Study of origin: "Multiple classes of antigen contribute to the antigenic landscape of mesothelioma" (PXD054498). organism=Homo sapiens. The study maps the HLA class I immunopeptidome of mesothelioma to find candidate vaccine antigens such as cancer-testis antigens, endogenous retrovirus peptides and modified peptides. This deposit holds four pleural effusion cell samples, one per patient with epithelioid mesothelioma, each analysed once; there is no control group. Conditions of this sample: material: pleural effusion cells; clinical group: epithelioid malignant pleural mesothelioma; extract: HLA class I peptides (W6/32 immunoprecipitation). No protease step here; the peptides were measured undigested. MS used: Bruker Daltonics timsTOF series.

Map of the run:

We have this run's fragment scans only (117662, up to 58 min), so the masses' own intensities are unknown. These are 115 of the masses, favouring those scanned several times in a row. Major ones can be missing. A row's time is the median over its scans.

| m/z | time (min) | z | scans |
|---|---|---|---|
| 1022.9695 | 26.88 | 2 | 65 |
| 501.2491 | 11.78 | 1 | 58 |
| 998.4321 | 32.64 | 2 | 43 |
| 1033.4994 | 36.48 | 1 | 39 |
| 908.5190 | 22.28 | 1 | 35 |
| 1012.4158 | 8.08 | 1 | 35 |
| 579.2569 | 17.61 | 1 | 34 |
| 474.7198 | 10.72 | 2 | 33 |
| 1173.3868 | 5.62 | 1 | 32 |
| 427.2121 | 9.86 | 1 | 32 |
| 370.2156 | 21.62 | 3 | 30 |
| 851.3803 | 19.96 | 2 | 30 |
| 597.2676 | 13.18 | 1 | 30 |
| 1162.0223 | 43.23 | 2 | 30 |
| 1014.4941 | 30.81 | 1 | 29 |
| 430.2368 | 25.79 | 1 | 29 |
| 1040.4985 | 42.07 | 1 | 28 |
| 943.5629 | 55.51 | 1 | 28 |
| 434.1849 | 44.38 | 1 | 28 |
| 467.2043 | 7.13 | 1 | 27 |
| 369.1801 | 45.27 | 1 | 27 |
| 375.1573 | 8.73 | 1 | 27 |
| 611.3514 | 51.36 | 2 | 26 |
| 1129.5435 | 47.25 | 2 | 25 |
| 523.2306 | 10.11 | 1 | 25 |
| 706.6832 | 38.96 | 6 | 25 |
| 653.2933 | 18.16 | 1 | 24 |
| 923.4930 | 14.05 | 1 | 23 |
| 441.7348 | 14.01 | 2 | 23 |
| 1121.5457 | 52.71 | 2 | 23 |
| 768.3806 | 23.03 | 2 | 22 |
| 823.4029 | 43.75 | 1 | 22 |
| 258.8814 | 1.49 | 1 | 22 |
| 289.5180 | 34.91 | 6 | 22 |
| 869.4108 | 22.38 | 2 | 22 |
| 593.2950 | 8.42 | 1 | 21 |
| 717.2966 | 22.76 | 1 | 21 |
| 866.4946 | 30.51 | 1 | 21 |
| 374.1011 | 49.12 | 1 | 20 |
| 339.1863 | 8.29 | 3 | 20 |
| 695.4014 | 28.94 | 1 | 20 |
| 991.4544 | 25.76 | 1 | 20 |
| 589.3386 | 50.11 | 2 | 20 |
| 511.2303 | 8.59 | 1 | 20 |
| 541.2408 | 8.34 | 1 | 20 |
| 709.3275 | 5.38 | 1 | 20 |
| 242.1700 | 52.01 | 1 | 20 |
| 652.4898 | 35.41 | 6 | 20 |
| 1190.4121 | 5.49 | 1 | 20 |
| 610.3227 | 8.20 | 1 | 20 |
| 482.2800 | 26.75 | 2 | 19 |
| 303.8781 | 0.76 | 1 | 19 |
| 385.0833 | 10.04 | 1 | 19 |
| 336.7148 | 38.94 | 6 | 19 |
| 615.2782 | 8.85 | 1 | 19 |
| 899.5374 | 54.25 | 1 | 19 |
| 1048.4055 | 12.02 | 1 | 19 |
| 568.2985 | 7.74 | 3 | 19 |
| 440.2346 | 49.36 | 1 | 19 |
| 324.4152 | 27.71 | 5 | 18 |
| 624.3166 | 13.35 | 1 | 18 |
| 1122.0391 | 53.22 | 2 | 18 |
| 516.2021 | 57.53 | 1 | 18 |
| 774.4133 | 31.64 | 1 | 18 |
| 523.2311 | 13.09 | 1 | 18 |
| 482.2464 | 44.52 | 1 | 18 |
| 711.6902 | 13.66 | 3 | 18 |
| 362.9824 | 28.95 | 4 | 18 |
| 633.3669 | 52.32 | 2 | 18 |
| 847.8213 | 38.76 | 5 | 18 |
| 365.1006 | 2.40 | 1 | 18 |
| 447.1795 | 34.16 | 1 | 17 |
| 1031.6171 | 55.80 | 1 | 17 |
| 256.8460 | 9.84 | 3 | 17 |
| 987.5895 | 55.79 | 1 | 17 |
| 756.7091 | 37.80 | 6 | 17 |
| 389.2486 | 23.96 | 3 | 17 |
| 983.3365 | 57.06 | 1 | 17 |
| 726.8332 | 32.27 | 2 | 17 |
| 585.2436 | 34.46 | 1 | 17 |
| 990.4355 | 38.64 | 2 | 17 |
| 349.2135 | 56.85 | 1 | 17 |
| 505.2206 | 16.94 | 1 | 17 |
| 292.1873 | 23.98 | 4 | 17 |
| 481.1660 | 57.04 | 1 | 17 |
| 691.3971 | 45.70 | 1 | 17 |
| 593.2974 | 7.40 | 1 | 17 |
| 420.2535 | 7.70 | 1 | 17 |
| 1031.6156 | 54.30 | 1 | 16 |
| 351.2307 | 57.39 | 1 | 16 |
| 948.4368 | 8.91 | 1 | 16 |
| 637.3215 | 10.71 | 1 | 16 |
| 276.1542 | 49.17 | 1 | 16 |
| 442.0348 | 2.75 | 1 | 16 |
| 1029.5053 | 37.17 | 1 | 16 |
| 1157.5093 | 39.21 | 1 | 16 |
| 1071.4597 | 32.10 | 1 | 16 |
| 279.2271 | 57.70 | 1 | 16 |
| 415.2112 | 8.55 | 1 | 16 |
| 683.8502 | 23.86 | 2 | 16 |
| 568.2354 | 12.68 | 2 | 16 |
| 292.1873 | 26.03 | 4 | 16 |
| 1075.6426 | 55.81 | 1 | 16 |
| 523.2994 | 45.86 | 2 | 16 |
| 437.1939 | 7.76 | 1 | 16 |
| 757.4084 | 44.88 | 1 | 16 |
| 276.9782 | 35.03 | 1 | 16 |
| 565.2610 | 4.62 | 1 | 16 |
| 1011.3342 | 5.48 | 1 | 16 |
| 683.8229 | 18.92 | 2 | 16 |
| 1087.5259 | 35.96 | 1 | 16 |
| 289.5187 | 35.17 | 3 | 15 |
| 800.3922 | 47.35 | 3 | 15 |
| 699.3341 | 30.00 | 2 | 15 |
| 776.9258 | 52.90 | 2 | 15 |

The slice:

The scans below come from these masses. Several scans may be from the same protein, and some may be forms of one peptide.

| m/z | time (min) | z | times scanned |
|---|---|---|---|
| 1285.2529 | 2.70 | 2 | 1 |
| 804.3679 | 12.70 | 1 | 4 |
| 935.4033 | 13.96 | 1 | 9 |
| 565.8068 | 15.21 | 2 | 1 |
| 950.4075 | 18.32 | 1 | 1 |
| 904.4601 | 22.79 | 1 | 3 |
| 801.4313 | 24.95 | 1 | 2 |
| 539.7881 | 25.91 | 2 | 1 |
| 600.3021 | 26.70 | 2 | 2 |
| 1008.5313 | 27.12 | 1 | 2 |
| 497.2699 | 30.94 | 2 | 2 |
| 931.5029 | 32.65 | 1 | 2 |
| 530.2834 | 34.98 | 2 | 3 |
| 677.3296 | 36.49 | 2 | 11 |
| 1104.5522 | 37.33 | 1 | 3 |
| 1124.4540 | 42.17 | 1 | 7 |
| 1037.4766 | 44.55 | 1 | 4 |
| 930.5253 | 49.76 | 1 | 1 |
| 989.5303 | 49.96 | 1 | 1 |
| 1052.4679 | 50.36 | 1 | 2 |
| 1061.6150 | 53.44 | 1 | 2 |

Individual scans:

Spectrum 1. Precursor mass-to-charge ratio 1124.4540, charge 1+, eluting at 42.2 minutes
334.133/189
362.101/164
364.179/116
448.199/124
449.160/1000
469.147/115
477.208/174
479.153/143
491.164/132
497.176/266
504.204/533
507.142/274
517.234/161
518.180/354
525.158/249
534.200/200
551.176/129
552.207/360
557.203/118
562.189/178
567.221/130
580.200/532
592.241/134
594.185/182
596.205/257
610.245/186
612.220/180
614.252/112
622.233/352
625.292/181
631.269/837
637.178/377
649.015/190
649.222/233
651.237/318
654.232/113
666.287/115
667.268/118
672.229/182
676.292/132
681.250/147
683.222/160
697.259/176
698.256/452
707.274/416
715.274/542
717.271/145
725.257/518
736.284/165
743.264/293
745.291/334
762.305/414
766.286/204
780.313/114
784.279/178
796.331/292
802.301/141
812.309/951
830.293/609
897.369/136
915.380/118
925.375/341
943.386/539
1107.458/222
Assigned peaks: b3+ (334.13) | DDM internal (362.10) | y3-H2O+ (364.18) | b4+ (449.16) | DDMY internal (525.16) | a5+ (552.21) | b5-H2O+ (562.19) | b5+ (580.20) | y5+ (676.29) | a6+ (715.27) | b6-H2O+ (725.26) | b6+ (743.26) | a7+ (802.30) | b7+ (830.29) | a8+ (915.38) | b8-H2O+ (925.38) | b8+ (943.39)
Shortlist:
1. FADDMYSLY (confident)
Protein: Renin receptor (ATP6AP2, O75787)

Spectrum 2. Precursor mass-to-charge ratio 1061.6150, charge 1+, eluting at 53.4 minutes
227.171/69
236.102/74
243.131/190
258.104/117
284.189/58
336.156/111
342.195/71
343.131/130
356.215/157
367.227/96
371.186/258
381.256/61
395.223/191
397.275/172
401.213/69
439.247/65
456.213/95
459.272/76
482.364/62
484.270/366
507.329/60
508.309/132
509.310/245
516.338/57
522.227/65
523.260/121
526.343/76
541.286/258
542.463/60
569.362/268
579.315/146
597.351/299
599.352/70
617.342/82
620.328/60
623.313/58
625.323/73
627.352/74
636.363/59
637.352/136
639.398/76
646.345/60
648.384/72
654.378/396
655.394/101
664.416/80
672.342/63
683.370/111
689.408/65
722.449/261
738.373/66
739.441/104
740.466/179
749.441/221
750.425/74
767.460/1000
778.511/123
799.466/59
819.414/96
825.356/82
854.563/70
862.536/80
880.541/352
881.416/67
Assigned peaks: b2+ (227.17) | IGL internal (284.19) | b3+ (356.22) | IEQ internal (371.19) | IGLL internal (397.28) | b4+ (484.27) | a5+ (569.36) | b5+ (597.35) | b6-H2O+ (636.36) | b6-NH3+ (637.35) | b6+ (654.38) | b7-H2O+ (749.44) | b7-NH3+ (750.43) | b7+ (767.46) | b8-H2O+ (862.54) | b8+ (880.54)
Shortlist:
1. LIEQIGLLY (confident)
Protein: Ephexin-1 (NGEF, Q8N5V2)

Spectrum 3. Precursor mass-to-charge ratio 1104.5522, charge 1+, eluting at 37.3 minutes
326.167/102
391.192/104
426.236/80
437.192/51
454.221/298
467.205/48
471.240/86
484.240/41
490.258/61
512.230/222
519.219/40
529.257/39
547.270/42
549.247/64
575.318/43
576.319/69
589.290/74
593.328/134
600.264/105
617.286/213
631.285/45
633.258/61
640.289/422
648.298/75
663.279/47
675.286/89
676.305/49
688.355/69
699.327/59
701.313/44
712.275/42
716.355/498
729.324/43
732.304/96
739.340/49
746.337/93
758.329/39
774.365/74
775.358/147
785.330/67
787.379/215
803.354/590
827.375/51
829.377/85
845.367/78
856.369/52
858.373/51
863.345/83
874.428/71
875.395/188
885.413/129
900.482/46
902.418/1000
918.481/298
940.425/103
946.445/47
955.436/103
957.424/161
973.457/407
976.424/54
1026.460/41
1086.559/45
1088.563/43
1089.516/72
Assigned peaks: PEV internal (326.17) | VQY internal (391.19) | PEVQ internal (454.22) | a5+ (484.24) | VQYV internal (490.26) | b5+ (512.23) | y5+ (593.33) | PEVQY internal (617.29) | b6+ (640.29) | PEVQYV internal (716.36) | a7+ (775.36) | b7-H2O+ (785.33) | b7+ (803.35) | a8+ (874.43) | y8-H2O+ (900.48) | b8+ (902.42) | y8+ (918.48) | b9-H2O+ (955.44) | b9+ (973.46)
Shortlist:
1. GEPEVQYVAL (confident)
Protein: AP-2 complex subunit beta (AP2B1, P63010)

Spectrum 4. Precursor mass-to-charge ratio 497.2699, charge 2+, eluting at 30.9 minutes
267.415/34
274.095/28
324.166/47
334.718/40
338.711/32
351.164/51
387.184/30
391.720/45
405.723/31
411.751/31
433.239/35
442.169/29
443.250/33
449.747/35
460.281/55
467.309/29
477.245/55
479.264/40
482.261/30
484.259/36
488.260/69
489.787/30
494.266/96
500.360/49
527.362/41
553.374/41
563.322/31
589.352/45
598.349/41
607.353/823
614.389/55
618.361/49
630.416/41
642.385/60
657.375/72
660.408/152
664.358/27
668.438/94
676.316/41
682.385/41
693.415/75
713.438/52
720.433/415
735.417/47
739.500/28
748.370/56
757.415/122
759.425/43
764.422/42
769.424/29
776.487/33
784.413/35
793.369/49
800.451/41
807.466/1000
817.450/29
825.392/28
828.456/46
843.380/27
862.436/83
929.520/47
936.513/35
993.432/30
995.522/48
Assigned peaks: b4+ (387.18) | b8-H2O++ (405.72) | ESLI internal (443.25) | y4-NH3+ (477.25) | b5-H2O+ (482.26) | parent-H2O++ (488.26) | y4+ (494.27) | y5+ (607.35) | y6+ (720.43) | b7+ (757.42) | a8+ (800.45) | y7+ (807.47) | b8+ (828.46) | y8+ (936.51)
Shortlist:
1. GESLIRTAF (confident)
Protein: Protein MON2 homolog (MON2, Q7Z3U7)

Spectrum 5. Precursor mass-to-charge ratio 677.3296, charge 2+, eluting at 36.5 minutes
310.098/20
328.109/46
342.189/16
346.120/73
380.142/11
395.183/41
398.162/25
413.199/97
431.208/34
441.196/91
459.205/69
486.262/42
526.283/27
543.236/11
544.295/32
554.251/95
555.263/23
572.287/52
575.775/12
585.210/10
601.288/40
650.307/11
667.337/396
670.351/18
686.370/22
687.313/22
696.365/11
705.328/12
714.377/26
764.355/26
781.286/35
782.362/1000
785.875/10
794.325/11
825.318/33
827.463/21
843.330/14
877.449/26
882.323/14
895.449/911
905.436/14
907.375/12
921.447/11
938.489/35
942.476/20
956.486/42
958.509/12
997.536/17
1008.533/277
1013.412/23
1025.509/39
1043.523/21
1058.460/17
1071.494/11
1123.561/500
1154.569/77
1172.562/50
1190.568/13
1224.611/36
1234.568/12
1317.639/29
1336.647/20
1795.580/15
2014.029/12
Assigned peaks: b3-H2O+ (328.11) | b3+ (346.12) | y3-H2O+ (380.14) | y3+ (398.16) | a4+ (431.21) | b4-H2O+ (441.20) | b4+ (459.21) | IRSE internal (486.26) | a5+ (544.30) | y4+ (554.25) | y4+ M+1 (555.26) | b5+ (572.29) | y5-NH3+ (650.31) | y5+ (667.34) | b6+ (687.31) | y6-H2O+ (764.36) | y6+ (782.36) | y7-H2O+ (877.45) | y7+ (895.45) | b8-H2O+ (938.49) | b8+ (956.49) | y8+ (1008.53) | b9-H2O+ (1025.51) | b9+ (1043.52) | y9+ (1123.56) | b10-H2O+ (1154.57) | b10+ (1172.56) | y10+ (1224.61)
Shortlist:
1. ETDLLDIRSEY (confident)
Protein: Annexin A11 (ANXA11, P50995)

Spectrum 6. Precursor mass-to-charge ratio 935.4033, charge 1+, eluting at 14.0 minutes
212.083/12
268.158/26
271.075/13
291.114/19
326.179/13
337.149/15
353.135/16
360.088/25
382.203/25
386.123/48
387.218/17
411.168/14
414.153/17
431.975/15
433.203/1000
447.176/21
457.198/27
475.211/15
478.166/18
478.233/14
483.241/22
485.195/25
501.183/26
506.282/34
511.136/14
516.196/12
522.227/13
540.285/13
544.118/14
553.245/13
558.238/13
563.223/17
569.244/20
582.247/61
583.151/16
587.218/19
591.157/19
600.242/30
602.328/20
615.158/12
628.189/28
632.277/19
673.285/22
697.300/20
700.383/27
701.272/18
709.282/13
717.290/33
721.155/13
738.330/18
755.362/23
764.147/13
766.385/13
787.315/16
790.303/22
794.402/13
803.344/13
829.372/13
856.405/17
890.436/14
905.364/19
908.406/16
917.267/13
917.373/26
Assigned peaks: b4-H2O+ (386.12) | y4+ (433.20) | b5-H2O+ (485.20) | b6-H2O+ (582.25) | b6+ (600.24) | b7+ (697.30) | y8-H2O+ (803.34) | parent-H2O+ (917.37)
Shortlist:
1. NSDSVPPGY (fairly confident)
Protein: E3 ubiquitin-protein ligase MGRN1 (MGRN1, O60291)

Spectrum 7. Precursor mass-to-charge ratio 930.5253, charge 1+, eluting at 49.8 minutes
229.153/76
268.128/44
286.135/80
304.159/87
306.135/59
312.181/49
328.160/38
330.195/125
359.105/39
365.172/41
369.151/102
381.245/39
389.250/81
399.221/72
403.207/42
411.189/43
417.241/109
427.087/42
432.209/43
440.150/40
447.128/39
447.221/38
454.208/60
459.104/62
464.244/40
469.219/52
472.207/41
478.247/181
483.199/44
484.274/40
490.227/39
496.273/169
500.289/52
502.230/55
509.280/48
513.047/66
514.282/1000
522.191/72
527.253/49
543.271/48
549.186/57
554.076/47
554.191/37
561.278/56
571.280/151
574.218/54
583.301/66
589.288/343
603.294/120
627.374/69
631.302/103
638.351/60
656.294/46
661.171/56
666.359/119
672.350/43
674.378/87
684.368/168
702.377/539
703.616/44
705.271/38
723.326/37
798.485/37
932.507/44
Assigned peaks: y2+ (229.15) | PST-H2O internal (268.13) | PST internal (286.14) | b3+ (304.16) | y3-H2O+ (312.18) | y3+ (330.20) | a4+ (389.25) | y4-H2O+ (399.22) | b4+ (417.24) | b5-H2O+ (496.27) | b5+ (514.28) | b6-H2O+ (583.30) | y6+ (627.37) | a7+ (674.38) | b7-H2O+ (684.37) | b7+ (702.38)
Shortlist:
1. FGVIPSTPL (fairly confident)
Protein: AP-2 complex subunit beta (AP2B1, P63010)

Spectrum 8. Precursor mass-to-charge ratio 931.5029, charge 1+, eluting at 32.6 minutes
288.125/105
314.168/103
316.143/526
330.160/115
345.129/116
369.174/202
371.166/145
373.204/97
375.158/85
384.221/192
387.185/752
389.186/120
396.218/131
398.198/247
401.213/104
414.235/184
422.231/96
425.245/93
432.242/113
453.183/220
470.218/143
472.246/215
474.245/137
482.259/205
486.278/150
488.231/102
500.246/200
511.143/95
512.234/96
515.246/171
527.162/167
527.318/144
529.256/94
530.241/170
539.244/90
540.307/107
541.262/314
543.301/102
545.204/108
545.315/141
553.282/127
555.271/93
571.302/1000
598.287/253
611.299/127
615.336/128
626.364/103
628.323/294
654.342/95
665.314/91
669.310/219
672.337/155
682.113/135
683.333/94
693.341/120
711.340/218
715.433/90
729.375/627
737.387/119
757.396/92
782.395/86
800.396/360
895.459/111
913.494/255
Assigned peaks: b3+ (316.14) | b4-H2O+ (369.17) | b4+ (387.19) | y4-H2O+ (414.24) | y4+ (432.24) | b5-H2O+ (482.26) | y5-H2O+ (527.32) | y5+ (545.32) | b6-NH3+ (611.30) | b6+ (628.32) | b7-H2O+ (711.34) | y7+ (715.43) | b7+ (729.38) | b8-H2O+ (782.40) | b8+ (800.40) | parent-H2O+ (913.49)
Shortlist:
1. SEVALQTAL (fairly confident)
Protein: Protein furry homolog-like (FRYL, O94915) (or a close relative)

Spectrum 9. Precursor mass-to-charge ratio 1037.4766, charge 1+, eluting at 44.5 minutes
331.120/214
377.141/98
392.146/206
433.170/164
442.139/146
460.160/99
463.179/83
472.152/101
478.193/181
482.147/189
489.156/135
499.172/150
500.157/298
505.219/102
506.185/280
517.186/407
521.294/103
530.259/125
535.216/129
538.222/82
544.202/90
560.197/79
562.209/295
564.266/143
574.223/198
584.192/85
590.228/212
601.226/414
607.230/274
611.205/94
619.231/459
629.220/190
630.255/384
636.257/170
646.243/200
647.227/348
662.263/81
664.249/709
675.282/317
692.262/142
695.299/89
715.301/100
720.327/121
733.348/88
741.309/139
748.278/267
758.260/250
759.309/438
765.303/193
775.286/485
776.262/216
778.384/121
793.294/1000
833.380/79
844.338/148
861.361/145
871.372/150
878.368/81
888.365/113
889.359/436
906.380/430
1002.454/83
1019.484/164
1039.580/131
Assigned peaks: TND internal (331.12) | NDF internal (377.14) | DFE internal (392.15) | ETND internal (460.16) | TNDF internal (478.19) | b5-H2O+ (499.17) | b5-NH3+ (500.16) | DFEL internal (505.22) | NDFE internal (506.19) | b5+ (517.19) | y4+ (521.29) | a6+ (636.26) | b6-H2O+ (646.24) | b6-NH3+ (647.23) | b6+ (664.25) | a7+ (765.30) | b7-H2O+ (775.29) | b7-NH3+ (776.26) | b7+ (793.29) | b8-H2O+ (888.37) | b8-NH3+ (889.36) | b8+ (906.38)
Shortlist:
1. GETNDFELL (confident)
Protein: RNA polymerase I-specific transcription initiation factor RRN3 (RRN3, Q9NYV6) (or a close relative)

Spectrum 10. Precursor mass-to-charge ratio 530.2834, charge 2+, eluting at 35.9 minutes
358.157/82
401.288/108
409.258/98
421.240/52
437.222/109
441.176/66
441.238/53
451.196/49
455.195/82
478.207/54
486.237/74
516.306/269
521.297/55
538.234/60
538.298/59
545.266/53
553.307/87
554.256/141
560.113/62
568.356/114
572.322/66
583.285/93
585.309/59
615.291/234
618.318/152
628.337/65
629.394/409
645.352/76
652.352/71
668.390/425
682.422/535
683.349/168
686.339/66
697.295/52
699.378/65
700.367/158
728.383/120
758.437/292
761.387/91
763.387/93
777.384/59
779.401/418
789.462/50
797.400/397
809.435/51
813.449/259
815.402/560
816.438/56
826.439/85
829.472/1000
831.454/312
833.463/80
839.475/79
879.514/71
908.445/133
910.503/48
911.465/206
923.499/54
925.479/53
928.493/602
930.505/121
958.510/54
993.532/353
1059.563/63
Assigned peaks: EID internal (358.16) | y3+ (401.29) | y4+ (516.31) | y5+ (629.39) | y6+ (758.44) | y7+ (829.47) | b8-NH3+ (911.47) | y8+ (958.51) | parent+ (1059.56)
Shortlist:
1. TEAEIDIRL (confident)
Protein: Protein MON2 homolog (MON2, Q7Z3U7)

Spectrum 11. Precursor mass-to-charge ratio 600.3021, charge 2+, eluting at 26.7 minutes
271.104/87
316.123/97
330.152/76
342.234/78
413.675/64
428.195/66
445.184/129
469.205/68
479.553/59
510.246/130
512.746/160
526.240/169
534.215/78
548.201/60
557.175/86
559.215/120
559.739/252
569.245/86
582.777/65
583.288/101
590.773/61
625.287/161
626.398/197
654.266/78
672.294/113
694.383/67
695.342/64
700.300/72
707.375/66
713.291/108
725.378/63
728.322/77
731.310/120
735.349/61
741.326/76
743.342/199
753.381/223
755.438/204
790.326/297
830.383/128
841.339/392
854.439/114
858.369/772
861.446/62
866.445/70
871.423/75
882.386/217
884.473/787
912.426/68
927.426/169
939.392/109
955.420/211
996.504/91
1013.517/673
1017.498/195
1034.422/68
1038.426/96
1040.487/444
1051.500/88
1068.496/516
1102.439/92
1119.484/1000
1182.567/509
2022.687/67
Assigned peaks: b2+ (316.12) | y3+ (342.23) | b7-H2O++ (469.21) | b8-NH3++ (526.24) | y5+ (626.40) | b5-NH3+ (713.29) | y6+ (755.44) | a6+ (830.38) | b6-NH3+ (841.34) | b6+ (858.37) | y7-H2O+ (866.45) | y7+ (884.47) | a7+ (927.43) | b7+ (955.42) | y8-NH3+ (996.50) | y8+ (1013.52) | b8-NH3+ (1051.50) | b8+ (1068.50)
Shortlist:
1. WEEERQPIL (confident)
Protein: Condensin complex subunit 1 (NCAPD2, Q15021)

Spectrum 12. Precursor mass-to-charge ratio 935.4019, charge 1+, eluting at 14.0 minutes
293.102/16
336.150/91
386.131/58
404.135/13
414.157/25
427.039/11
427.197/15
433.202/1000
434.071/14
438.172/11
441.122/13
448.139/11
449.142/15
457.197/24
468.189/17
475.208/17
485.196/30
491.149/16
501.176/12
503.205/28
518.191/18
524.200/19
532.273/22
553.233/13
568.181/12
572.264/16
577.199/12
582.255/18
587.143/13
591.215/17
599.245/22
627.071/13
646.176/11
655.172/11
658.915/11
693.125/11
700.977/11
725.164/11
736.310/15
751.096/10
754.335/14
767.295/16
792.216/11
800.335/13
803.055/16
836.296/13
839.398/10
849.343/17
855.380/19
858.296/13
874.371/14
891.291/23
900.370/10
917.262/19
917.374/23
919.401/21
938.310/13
Assigned peaks: y3+ (336.15) | b4-H2O+ (386.13) | b4+ (404.14) | y4+ (433.20) | a5+ (475.21) | b5-H2O+ (485.20) | b5+ (503.21) | y5+ (532.27) | b6-H2O+ (582.26) | b8-H2O+ (736.31) | b8+ (754.34) | parent-H2O+ (917.37)
Shortlist:
1. NSDSVPPGY (confident)
Protein: E3 ubiquitin-protein ligase MGRN1 (MGRN1, O60291)

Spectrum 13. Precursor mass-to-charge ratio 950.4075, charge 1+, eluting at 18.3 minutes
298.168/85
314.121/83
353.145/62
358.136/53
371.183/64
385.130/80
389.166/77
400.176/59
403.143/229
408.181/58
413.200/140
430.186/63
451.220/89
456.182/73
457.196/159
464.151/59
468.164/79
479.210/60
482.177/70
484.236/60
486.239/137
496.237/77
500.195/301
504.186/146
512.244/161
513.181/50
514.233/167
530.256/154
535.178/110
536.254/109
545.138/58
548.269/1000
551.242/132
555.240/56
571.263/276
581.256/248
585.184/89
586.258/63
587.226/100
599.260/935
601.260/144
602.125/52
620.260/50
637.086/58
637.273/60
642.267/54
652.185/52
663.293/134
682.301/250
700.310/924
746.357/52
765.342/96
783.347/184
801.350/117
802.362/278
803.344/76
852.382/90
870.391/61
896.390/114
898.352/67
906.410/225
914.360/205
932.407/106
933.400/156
Assigned peaks: PVT internal (298.17) | b4-H2O+ (385.13) | b4+ (403.14) | TDPV internal (413.20) | y4+ (451.22) | b5-H2O+ (482.18) | b5+ (500.20) | y5-H2O+ (530.26) | y5+ (548.27) | a6+ (571.26) | b6-H2O+ (581.26) | b6+ (599.26) | y6+ (663.29) | b7-H2O+ (682.30) | b7+ (700.31) | b8-H2O+ (783.35) | b8+ (801.35) | parent-H2O+ (932.41)
Shortlist:
1. GETDPVTTM (confident)
Protein: Hydroxyacylglutathione hydrolase, mitochondrial (HAGH, Q16775)

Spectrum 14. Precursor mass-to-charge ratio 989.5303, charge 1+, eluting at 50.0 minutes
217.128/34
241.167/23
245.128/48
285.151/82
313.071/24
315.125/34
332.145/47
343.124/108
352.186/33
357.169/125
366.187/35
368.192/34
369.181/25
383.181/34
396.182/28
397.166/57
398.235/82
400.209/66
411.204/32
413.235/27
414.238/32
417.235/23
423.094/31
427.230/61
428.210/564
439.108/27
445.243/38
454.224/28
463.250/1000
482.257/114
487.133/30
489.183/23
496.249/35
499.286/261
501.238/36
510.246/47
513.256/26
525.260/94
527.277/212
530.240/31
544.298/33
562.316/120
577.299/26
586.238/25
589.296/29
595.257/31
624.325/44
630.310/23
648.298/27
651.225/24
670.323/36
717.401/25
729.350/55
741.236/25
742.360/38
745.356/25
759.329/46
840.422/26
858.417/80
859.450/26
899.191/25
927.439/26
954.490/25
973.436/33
Assigned peaks: PF-CO internal (217.13) | PF internal (245.13) | NAV internal (285.15) | ENA internal (315.13) | b3+ (357.17) | a4+ (400.21) | b4+ (428.21) | y4-H2O+ (445.24) | y4+ (463.25) | a5+ (499.29) | b5-NH3+ (510.25) | b5+ (527.28) | y5-H2O+ (544.30) | y5+ (562.32) | b6+ (624.33) | b8-H2O+ (840.42) | b8+ (858.42)
Shortlist:
1. LENAVPFSL (confident)
Protein: Renin receptor (ATP6AP2, O75787)

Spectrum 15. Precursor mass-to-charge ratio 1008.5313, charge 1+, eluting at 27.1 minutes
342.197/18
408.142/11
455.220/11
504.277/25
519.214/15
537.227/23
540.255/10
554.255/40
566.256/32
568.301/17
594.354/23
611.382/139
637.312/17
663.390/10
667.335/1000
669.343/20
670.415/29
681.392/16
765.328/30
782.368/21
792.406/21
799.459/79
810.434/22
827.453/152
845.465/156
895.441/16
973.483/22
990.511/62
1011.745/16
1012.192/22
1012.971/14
Relative to scan 5, the neutral mass is about 345.12 Da lighter. The peaks in common include scan 5's y4+, y5+, y6+ and y7+. Moved by the same mass: scan 5's b6+ to 342.20 (b3+ here), b10+ to 827.45 (b7+ here).
Assigned peaks: b3+ (342.20) | y4-NH3+ (537.23) | y4+ (554.26) | b5-NH3+ (594.35) | b5+ (611.38) | y5+ (667.34) | b6-NH3+ (681.39) | y6-NH3+ (765.33) | y6+ (782.37) | a7+ (799.46) | b7-NH3+ (810.43) | b7+ (827.45) | y7+ (895.44) | parent-H2O+ (990.51)
Shortlist:
1. LLDIRSEY (confident)
Protein: Annexin A11 (ANXA11, P50995)

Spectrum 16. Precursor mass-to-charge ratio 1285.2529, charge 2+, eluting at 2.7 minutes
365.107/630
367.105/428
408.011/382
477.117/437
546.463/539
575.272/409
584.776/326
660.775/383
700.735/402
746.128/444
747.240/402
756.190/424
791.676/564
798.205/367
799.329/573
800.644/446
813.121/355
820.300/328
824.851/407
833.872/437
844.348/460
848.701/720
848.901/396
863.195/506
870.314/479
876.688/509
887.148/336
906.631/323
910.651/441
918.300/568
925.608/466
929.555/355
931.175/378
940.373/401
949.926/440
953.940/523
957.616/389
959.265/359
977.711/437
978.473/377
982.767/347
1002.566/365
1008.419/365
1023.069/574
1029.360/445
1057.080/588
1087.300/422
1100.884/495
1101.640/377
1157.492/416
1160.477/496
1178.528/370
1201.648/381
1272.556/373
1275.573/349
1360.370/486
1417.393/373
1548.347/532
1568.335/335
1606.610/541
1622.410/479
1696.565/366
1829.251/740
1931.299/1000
Assigned peaks: none
Shortlist: no peptide assigned

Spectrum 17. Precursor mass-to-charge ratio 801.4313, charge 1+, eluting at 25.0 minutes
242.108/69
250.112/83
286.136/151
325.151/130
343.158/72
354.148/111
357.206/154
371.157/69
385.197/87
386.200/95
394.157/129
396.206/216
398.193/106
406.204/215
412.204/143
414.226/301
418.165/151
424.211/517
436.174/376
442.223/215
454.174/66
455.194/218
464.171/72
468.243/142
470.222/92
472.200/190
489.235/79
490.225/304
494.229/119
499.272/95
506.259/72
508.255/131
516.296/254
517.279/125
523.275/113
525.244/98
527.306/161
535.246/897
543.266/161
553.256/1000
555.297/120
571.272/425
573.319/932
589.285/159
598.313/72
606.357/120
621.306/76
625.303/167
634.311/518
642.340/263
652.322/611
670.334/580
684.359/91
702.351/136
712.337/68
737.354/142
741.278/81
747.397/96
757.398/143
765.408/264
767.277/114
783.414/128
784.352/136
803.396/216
Assigned peaks: GPS internal (242.11) | b3+ (286.14) | GPST internal (343.16) | EGPS internal (371.16) | a5+ (442.22) | b5+ (470.22) | y5+ (516.30) | a6+ (543.27) | b6-H2O+ (553.26) | y6-H2O+ (555.30) | b6+ (571.27) | y6+ (573.32) | a7+ (642.34) | b7-H2O+ (652.32) | b7+ (670.33) | y7-H2O+ (684.36) | y7+ (702.35) | parent-H2O+ (783.41)
Shortlist:
1. VEGPSTVL (fairly confident)
2. VEGGEVVL (doubtful)
The fragments do not clearly separate these candidates.
Protein: Protein MON2 homolog (MON2, Q7Z3U7)

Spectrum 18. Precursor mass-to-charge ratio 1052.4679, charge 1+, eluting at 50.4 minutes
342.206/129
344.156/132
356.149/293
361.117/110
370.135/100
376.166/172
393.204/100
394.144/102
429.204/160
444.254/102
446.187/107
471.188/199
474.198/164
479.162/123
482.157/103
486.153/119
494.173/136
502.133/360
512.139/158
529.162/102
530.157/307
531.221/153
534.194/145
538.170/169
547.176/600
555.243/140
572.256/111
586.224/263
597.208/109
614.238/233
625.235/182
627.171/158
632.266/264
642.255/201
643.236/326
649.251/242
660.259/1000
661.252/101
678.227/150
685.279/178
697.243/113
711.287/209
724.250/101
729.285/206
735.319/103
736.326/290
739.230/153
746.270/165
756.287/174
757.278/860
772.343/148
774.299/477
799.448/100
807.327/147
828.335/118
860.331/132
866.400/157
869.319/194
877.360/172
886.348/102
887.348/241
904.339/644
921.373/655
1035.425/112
Assigned peaks: NMD internal (361.12) | y3+ (393.20) | NMDL internal (474.20) | b5-H2O+ (529.16) | b5-NH3+ (530.16) | b5+ (547.18) | a6+ (632.27) | b6-H2O+ (642.26) | b6-NH3+ (643.24) | b6+ (660.26) | b6+ M+1 (661.25) | b7-H2O+ (756.29) | b7-NH3+ (757.28) | b7+ (774.30) | y7+ (866.40) | b8-NH3+ (904.34) | b8+ (921.37) | parent-NH3+ (1035.43)
Shortlist:
1. GENMDLNFL (confident)
Protein: E3 ubiquitin-protein ligase MGRN1 (MGRN1, O60291)

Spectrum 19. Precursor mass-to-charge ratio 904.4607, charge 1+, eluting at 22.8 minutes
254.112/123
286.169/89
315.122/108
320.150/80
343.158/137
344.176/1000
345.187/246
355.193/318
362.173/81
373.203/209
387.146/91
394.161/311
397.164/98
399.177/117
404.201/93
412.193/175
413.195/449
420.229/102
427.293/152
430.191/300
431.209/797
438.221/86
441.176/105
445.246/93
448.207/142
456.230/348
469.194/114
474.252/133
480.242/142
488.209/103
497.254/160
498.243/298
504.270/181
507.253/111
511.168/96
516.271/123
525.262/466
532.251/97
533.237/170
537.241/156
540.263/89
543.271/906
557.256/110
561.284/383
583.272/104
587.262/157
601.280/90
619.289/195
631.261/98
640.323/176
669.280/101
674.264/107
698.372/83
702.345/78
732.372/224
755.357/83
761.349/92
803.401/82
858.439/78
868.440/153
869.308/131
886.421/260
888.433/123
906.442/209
Assigned peaks: b3+ (286.17) | y3+ (344.18) | b4-H2O+ (355.19) | b4+ (373.20) | y4-H2O+ (413.20) | y4+ (431.21) | b5-H2O+ (456.23) | b5+ (474.25) | y5+ (532.25) | b6-H2O+ (543.27) | b6+ (561.28) | y6-H2O+ (601.28) | y6+ (619.29) | b7-H2O+ (640.32) | y7+ (732.37) | b8-H2O+ (755.36) | y8+ (803.40) | parent-H2O+ (886.42)
Shortlist:
1. TAISTSPDL (confident)
Protein: Protein c-Fos (FOS, P01100)

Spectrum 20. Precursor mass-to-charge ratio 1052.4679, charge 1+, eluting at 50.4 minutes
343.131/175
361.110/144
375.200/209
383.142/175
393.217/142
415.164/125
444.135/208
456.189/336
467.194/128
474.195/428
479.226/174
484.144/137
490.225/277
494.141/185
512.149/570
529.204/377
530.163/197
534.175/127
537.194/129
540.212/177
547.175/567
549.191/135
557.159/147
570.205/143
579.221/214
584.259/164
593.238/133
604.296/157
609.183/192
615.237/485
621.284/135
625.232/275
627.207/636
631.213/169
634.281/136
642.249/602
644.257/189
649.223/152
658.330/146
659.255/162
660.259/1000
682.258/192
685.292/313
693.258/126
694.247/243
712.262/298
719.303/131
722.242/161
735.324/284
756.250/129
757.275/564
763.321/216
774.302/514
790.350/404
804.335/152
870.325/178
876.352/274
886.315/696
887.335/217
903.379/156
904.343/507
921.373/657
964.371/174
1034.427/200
Same precursor as scan 18 and at about the same time. Recurring here: that scan's b5+, b6+, b7+ and b8+.
Assigned peaks: NMD internal (361.11) | y3-H2O+ (375.20) | y3+ (393.22) | NMDL internal (474.20) | DLNF internal (490.23) | b5-NH3+ (530.16) | b5+ (547.18) | y5-NH3+ (604.30) | b6-H2O+ (642.25) | b6+ (660.26) | y6-NH3+ (735.32) | b7-NH3+ (757.28) | b7+ (774.30) | b8-H2O+ (903.38) | b8-NH3+ (904.34) | b8+ (921.37)
Shortlist:
1. GENMDLNFL (confident)
Protein: E3 ubiquitin-protein ligase MGRN1 (MGRN1, O60291)

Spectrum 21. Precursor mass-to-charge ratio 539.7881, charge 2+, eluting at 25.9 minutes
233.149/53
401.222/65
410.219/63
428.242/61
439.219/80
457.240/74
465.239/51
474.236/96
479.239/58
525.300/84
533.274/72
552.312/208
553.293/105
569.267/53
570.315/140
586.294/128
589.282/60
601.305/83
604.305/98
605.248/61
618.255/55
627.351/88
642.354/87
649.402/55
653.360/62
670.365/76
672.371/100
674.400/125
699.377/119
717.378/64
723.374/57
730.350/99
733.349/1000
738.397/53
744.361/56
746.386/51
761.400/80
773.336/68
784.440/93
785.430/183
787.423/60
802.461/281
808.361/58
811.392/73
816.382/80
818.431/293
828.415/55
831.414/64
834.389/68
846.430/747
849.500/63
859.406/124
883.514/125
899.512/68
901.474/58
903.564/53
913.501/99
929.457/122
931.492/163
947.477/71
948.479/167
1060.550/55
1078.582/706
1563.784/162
Assigned peaks: y2+ (233.15) | y8-H2O++ (457.24) | b8-H2O++ (465.24) | b8++ (474.24) | b4+ (533.27) | b5-H2O+ (586.29) | b5+ (604.31) | y6+ (674.40) | b6+ (733.35) | y7-H2O+ (784.44) | y7-NH3+ (785.43) | y7+ (802.46) | a7+ (818.43) | b7-H2O+ (828.42) | b7+ (846.43) | y8-H2O+ (913.50) | b8-H2O+ (929.46) | y8+ (931.49) | b8+ (947.48) | parent+ (1078.58)
Shortlist:
1. FEQKAEITL (confident)
Protein: Coatomer subunit gamma-2 (COPG2, Q9UBF2)

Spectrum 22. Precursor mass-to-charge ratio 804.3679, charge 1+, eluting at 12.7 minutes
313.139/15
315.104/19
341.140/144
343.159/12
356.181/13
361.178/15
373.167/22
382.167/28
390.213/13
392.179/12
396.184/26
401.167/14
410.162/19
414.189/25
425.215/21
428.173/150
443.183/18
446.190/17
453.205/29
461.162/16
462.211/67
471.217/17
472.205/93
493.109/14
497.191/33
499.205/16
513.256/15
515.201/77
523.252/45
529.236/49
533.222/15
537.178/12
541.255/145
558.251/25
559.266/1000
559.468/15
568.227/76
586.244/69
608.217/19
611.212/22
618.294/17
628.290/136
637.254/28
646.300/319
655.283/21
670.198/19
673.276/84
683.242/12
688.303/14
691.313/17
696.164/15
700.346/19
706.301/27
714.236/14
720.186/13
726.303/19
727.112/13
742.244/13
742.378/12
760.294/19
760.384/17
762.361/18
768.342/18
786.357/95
Assigned peaks: PAGD internal (341.14) | b4+ (343.16) | y4-H2O+ (373.17) | b5-H2O+ (396.18) | b5+ (414.19) | PAGDS internal (428.17) | b6-H2O+ (453.21) | y5+ (462.21) | b6+ (471.22) | y6-H2O+ (541.26) | a7+ (558.25) | y6+ (559.27) | b7-H2O+ (568.23) | b7+ (586.24) | y7-H2O+ (628.29) | y7+ (646.30) | b8+ (673.28) | parent-H2O+ (786.36)
Shortlist:
1. SASPAGDSL (confident)
Protein: Protein c-Fos (FOS, P01100)

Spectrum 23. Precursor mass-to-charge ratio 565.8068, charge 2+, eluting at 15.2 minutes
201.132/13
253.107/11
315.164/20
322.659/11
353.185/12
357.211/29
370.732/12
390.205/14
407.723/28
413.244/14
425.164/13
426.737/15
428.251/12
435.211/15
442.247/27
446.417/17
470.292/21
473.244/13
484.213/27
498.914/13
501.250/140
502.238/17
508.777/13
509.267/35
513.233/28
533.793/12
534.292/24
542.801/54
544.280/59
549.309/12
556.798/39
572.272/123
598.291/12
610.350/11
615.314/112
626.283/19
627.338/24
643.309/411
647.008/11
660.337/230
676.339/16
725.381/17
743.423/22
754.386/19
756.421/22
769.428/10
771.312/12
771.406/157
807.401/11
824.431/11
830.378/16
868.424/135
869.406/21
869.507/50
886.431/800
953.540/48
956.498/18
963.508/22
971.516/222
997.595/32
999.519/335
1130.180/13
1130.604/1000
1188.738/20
Assigned peaks: AKD internal (315.16) | KDL internal (357.21) | AKDL internal (428.25) | b8-NH3++ (435.21) | y4-H2O+ (470.29) | a4+ (473.24) | b4-NH3+ (484.21) | b4+ (501.25) | a5+ (544.28) | parent-H2O++ (556.80) | b5+ (572.27) | a6+ (615.31) | b6-NH3+ (626.28) | b6+ (643.31) | b7-NH3+ (754.39) | b7+ (771.41) | b8-H2O+ (868.42) | b8-NH3+ (869.41) | b8+ (886.43) | y9-H2O+ (956.50) | a9+ (971.52) | b9+ (999.52) | parent+ (1130.60)
Shortlist:
1. RESQAAKDLL (confident)
Protein: Sorting nexin-6 (SNX6, Q9UNH7)

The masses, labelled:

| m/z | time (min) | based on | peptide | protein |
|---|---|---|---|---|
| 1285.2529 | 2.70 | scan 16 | unlabelled | - |
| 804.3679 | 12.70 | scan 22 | SASPAGDSL | FOS |
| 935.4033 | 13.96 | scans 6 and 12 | NSDSVPPGY | MGRN1 |
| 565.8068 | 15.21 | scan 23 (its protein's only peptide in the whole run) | RESQAAKDLL | SNX6 (rests on one peptide) |
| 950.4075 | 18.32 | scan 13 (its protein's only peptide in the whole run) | GETDPVTTM | HAGH (rests on one peptide) |
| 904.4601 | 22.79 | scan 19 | TAISTSPDL | FOS |
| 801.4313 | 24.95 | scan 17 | VEGPSTVL | MON2 |
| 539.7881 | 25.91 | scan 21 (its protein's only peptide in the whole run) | FEQKAEITL | COPG2 (rests on one peptide) |
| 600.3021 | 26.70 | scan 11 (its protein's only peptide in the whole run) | WEEERQPIL | NCAPD2 (rests on one peptide) |
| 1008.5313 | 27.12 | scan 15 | LLDIRSEY | ANXA11 |
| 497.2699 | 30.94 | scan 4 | GESLIRTAF | MON2 |
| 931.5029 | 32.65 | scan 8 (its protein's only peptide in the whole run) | SEVALQTAL | FRYL (or a close relative) (rests on one peptide) |
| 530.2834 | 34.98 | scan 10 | TEAEIDIRL | MON2 |
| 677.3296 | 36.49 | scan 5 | ETDLLDIRSEY | ANXA11 |
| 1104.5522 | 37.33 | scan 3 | GEPEVQYVAL | AP2B1 |
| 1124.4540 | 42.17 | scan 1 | FADDMYSLY | ATP6AP2 |
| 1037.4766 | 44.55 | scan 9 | GETNDFELL | RRN3 (or a close relative) |
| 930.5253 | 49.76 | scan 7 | FGVIPSTPL | AP2B1 |
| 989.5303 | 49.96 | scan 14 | LENAVPFSL | ATP6AP2 |
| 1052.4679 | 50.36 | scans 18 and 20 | GENMDLNFL | MGRN1 |
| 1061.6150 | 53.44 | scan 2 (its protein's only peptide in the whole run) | LIEQIGLLY | NGEF (rests on one peptide) |

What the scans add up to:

- Scans 1 and 14: 2 peptides of Renin receptor (ATP6AP2, O75787). These scans cover residues 98-106 and 247-255 of its 350 residues.
- Scans 3 and 7: 2 peptides of AP-2 complex subunit beta (AP2B1, P63010). These scans cover residues 294-303 and 762-770 of its 937 residues.
- Scans 4, 10 and 17: 3 peptides of Protein MON2 homolog (MON2, Q7Z3U7). These scans cover residues 728-735, 918-926 and 1566-1574 of its 1717 residues.
- Scans 5 and 15: 2 peptides of Annexin A11 (ANXA11, P50995). These scans cover residues 463-473 of its 505 residues.
- Scans 6, 12, 18 and 20: 2 peptides of E3 ubiquitin-protein ligase MGRN1 (MGRN1, O60291). These scans cover residues 55-63 and 378-386 of its 552 residues.
- Scans 19 and 22: 2 peptides of Protein c-Fos (FOS, P01100). These scans cover residues 19-27 and 65-73 of its 380 residues.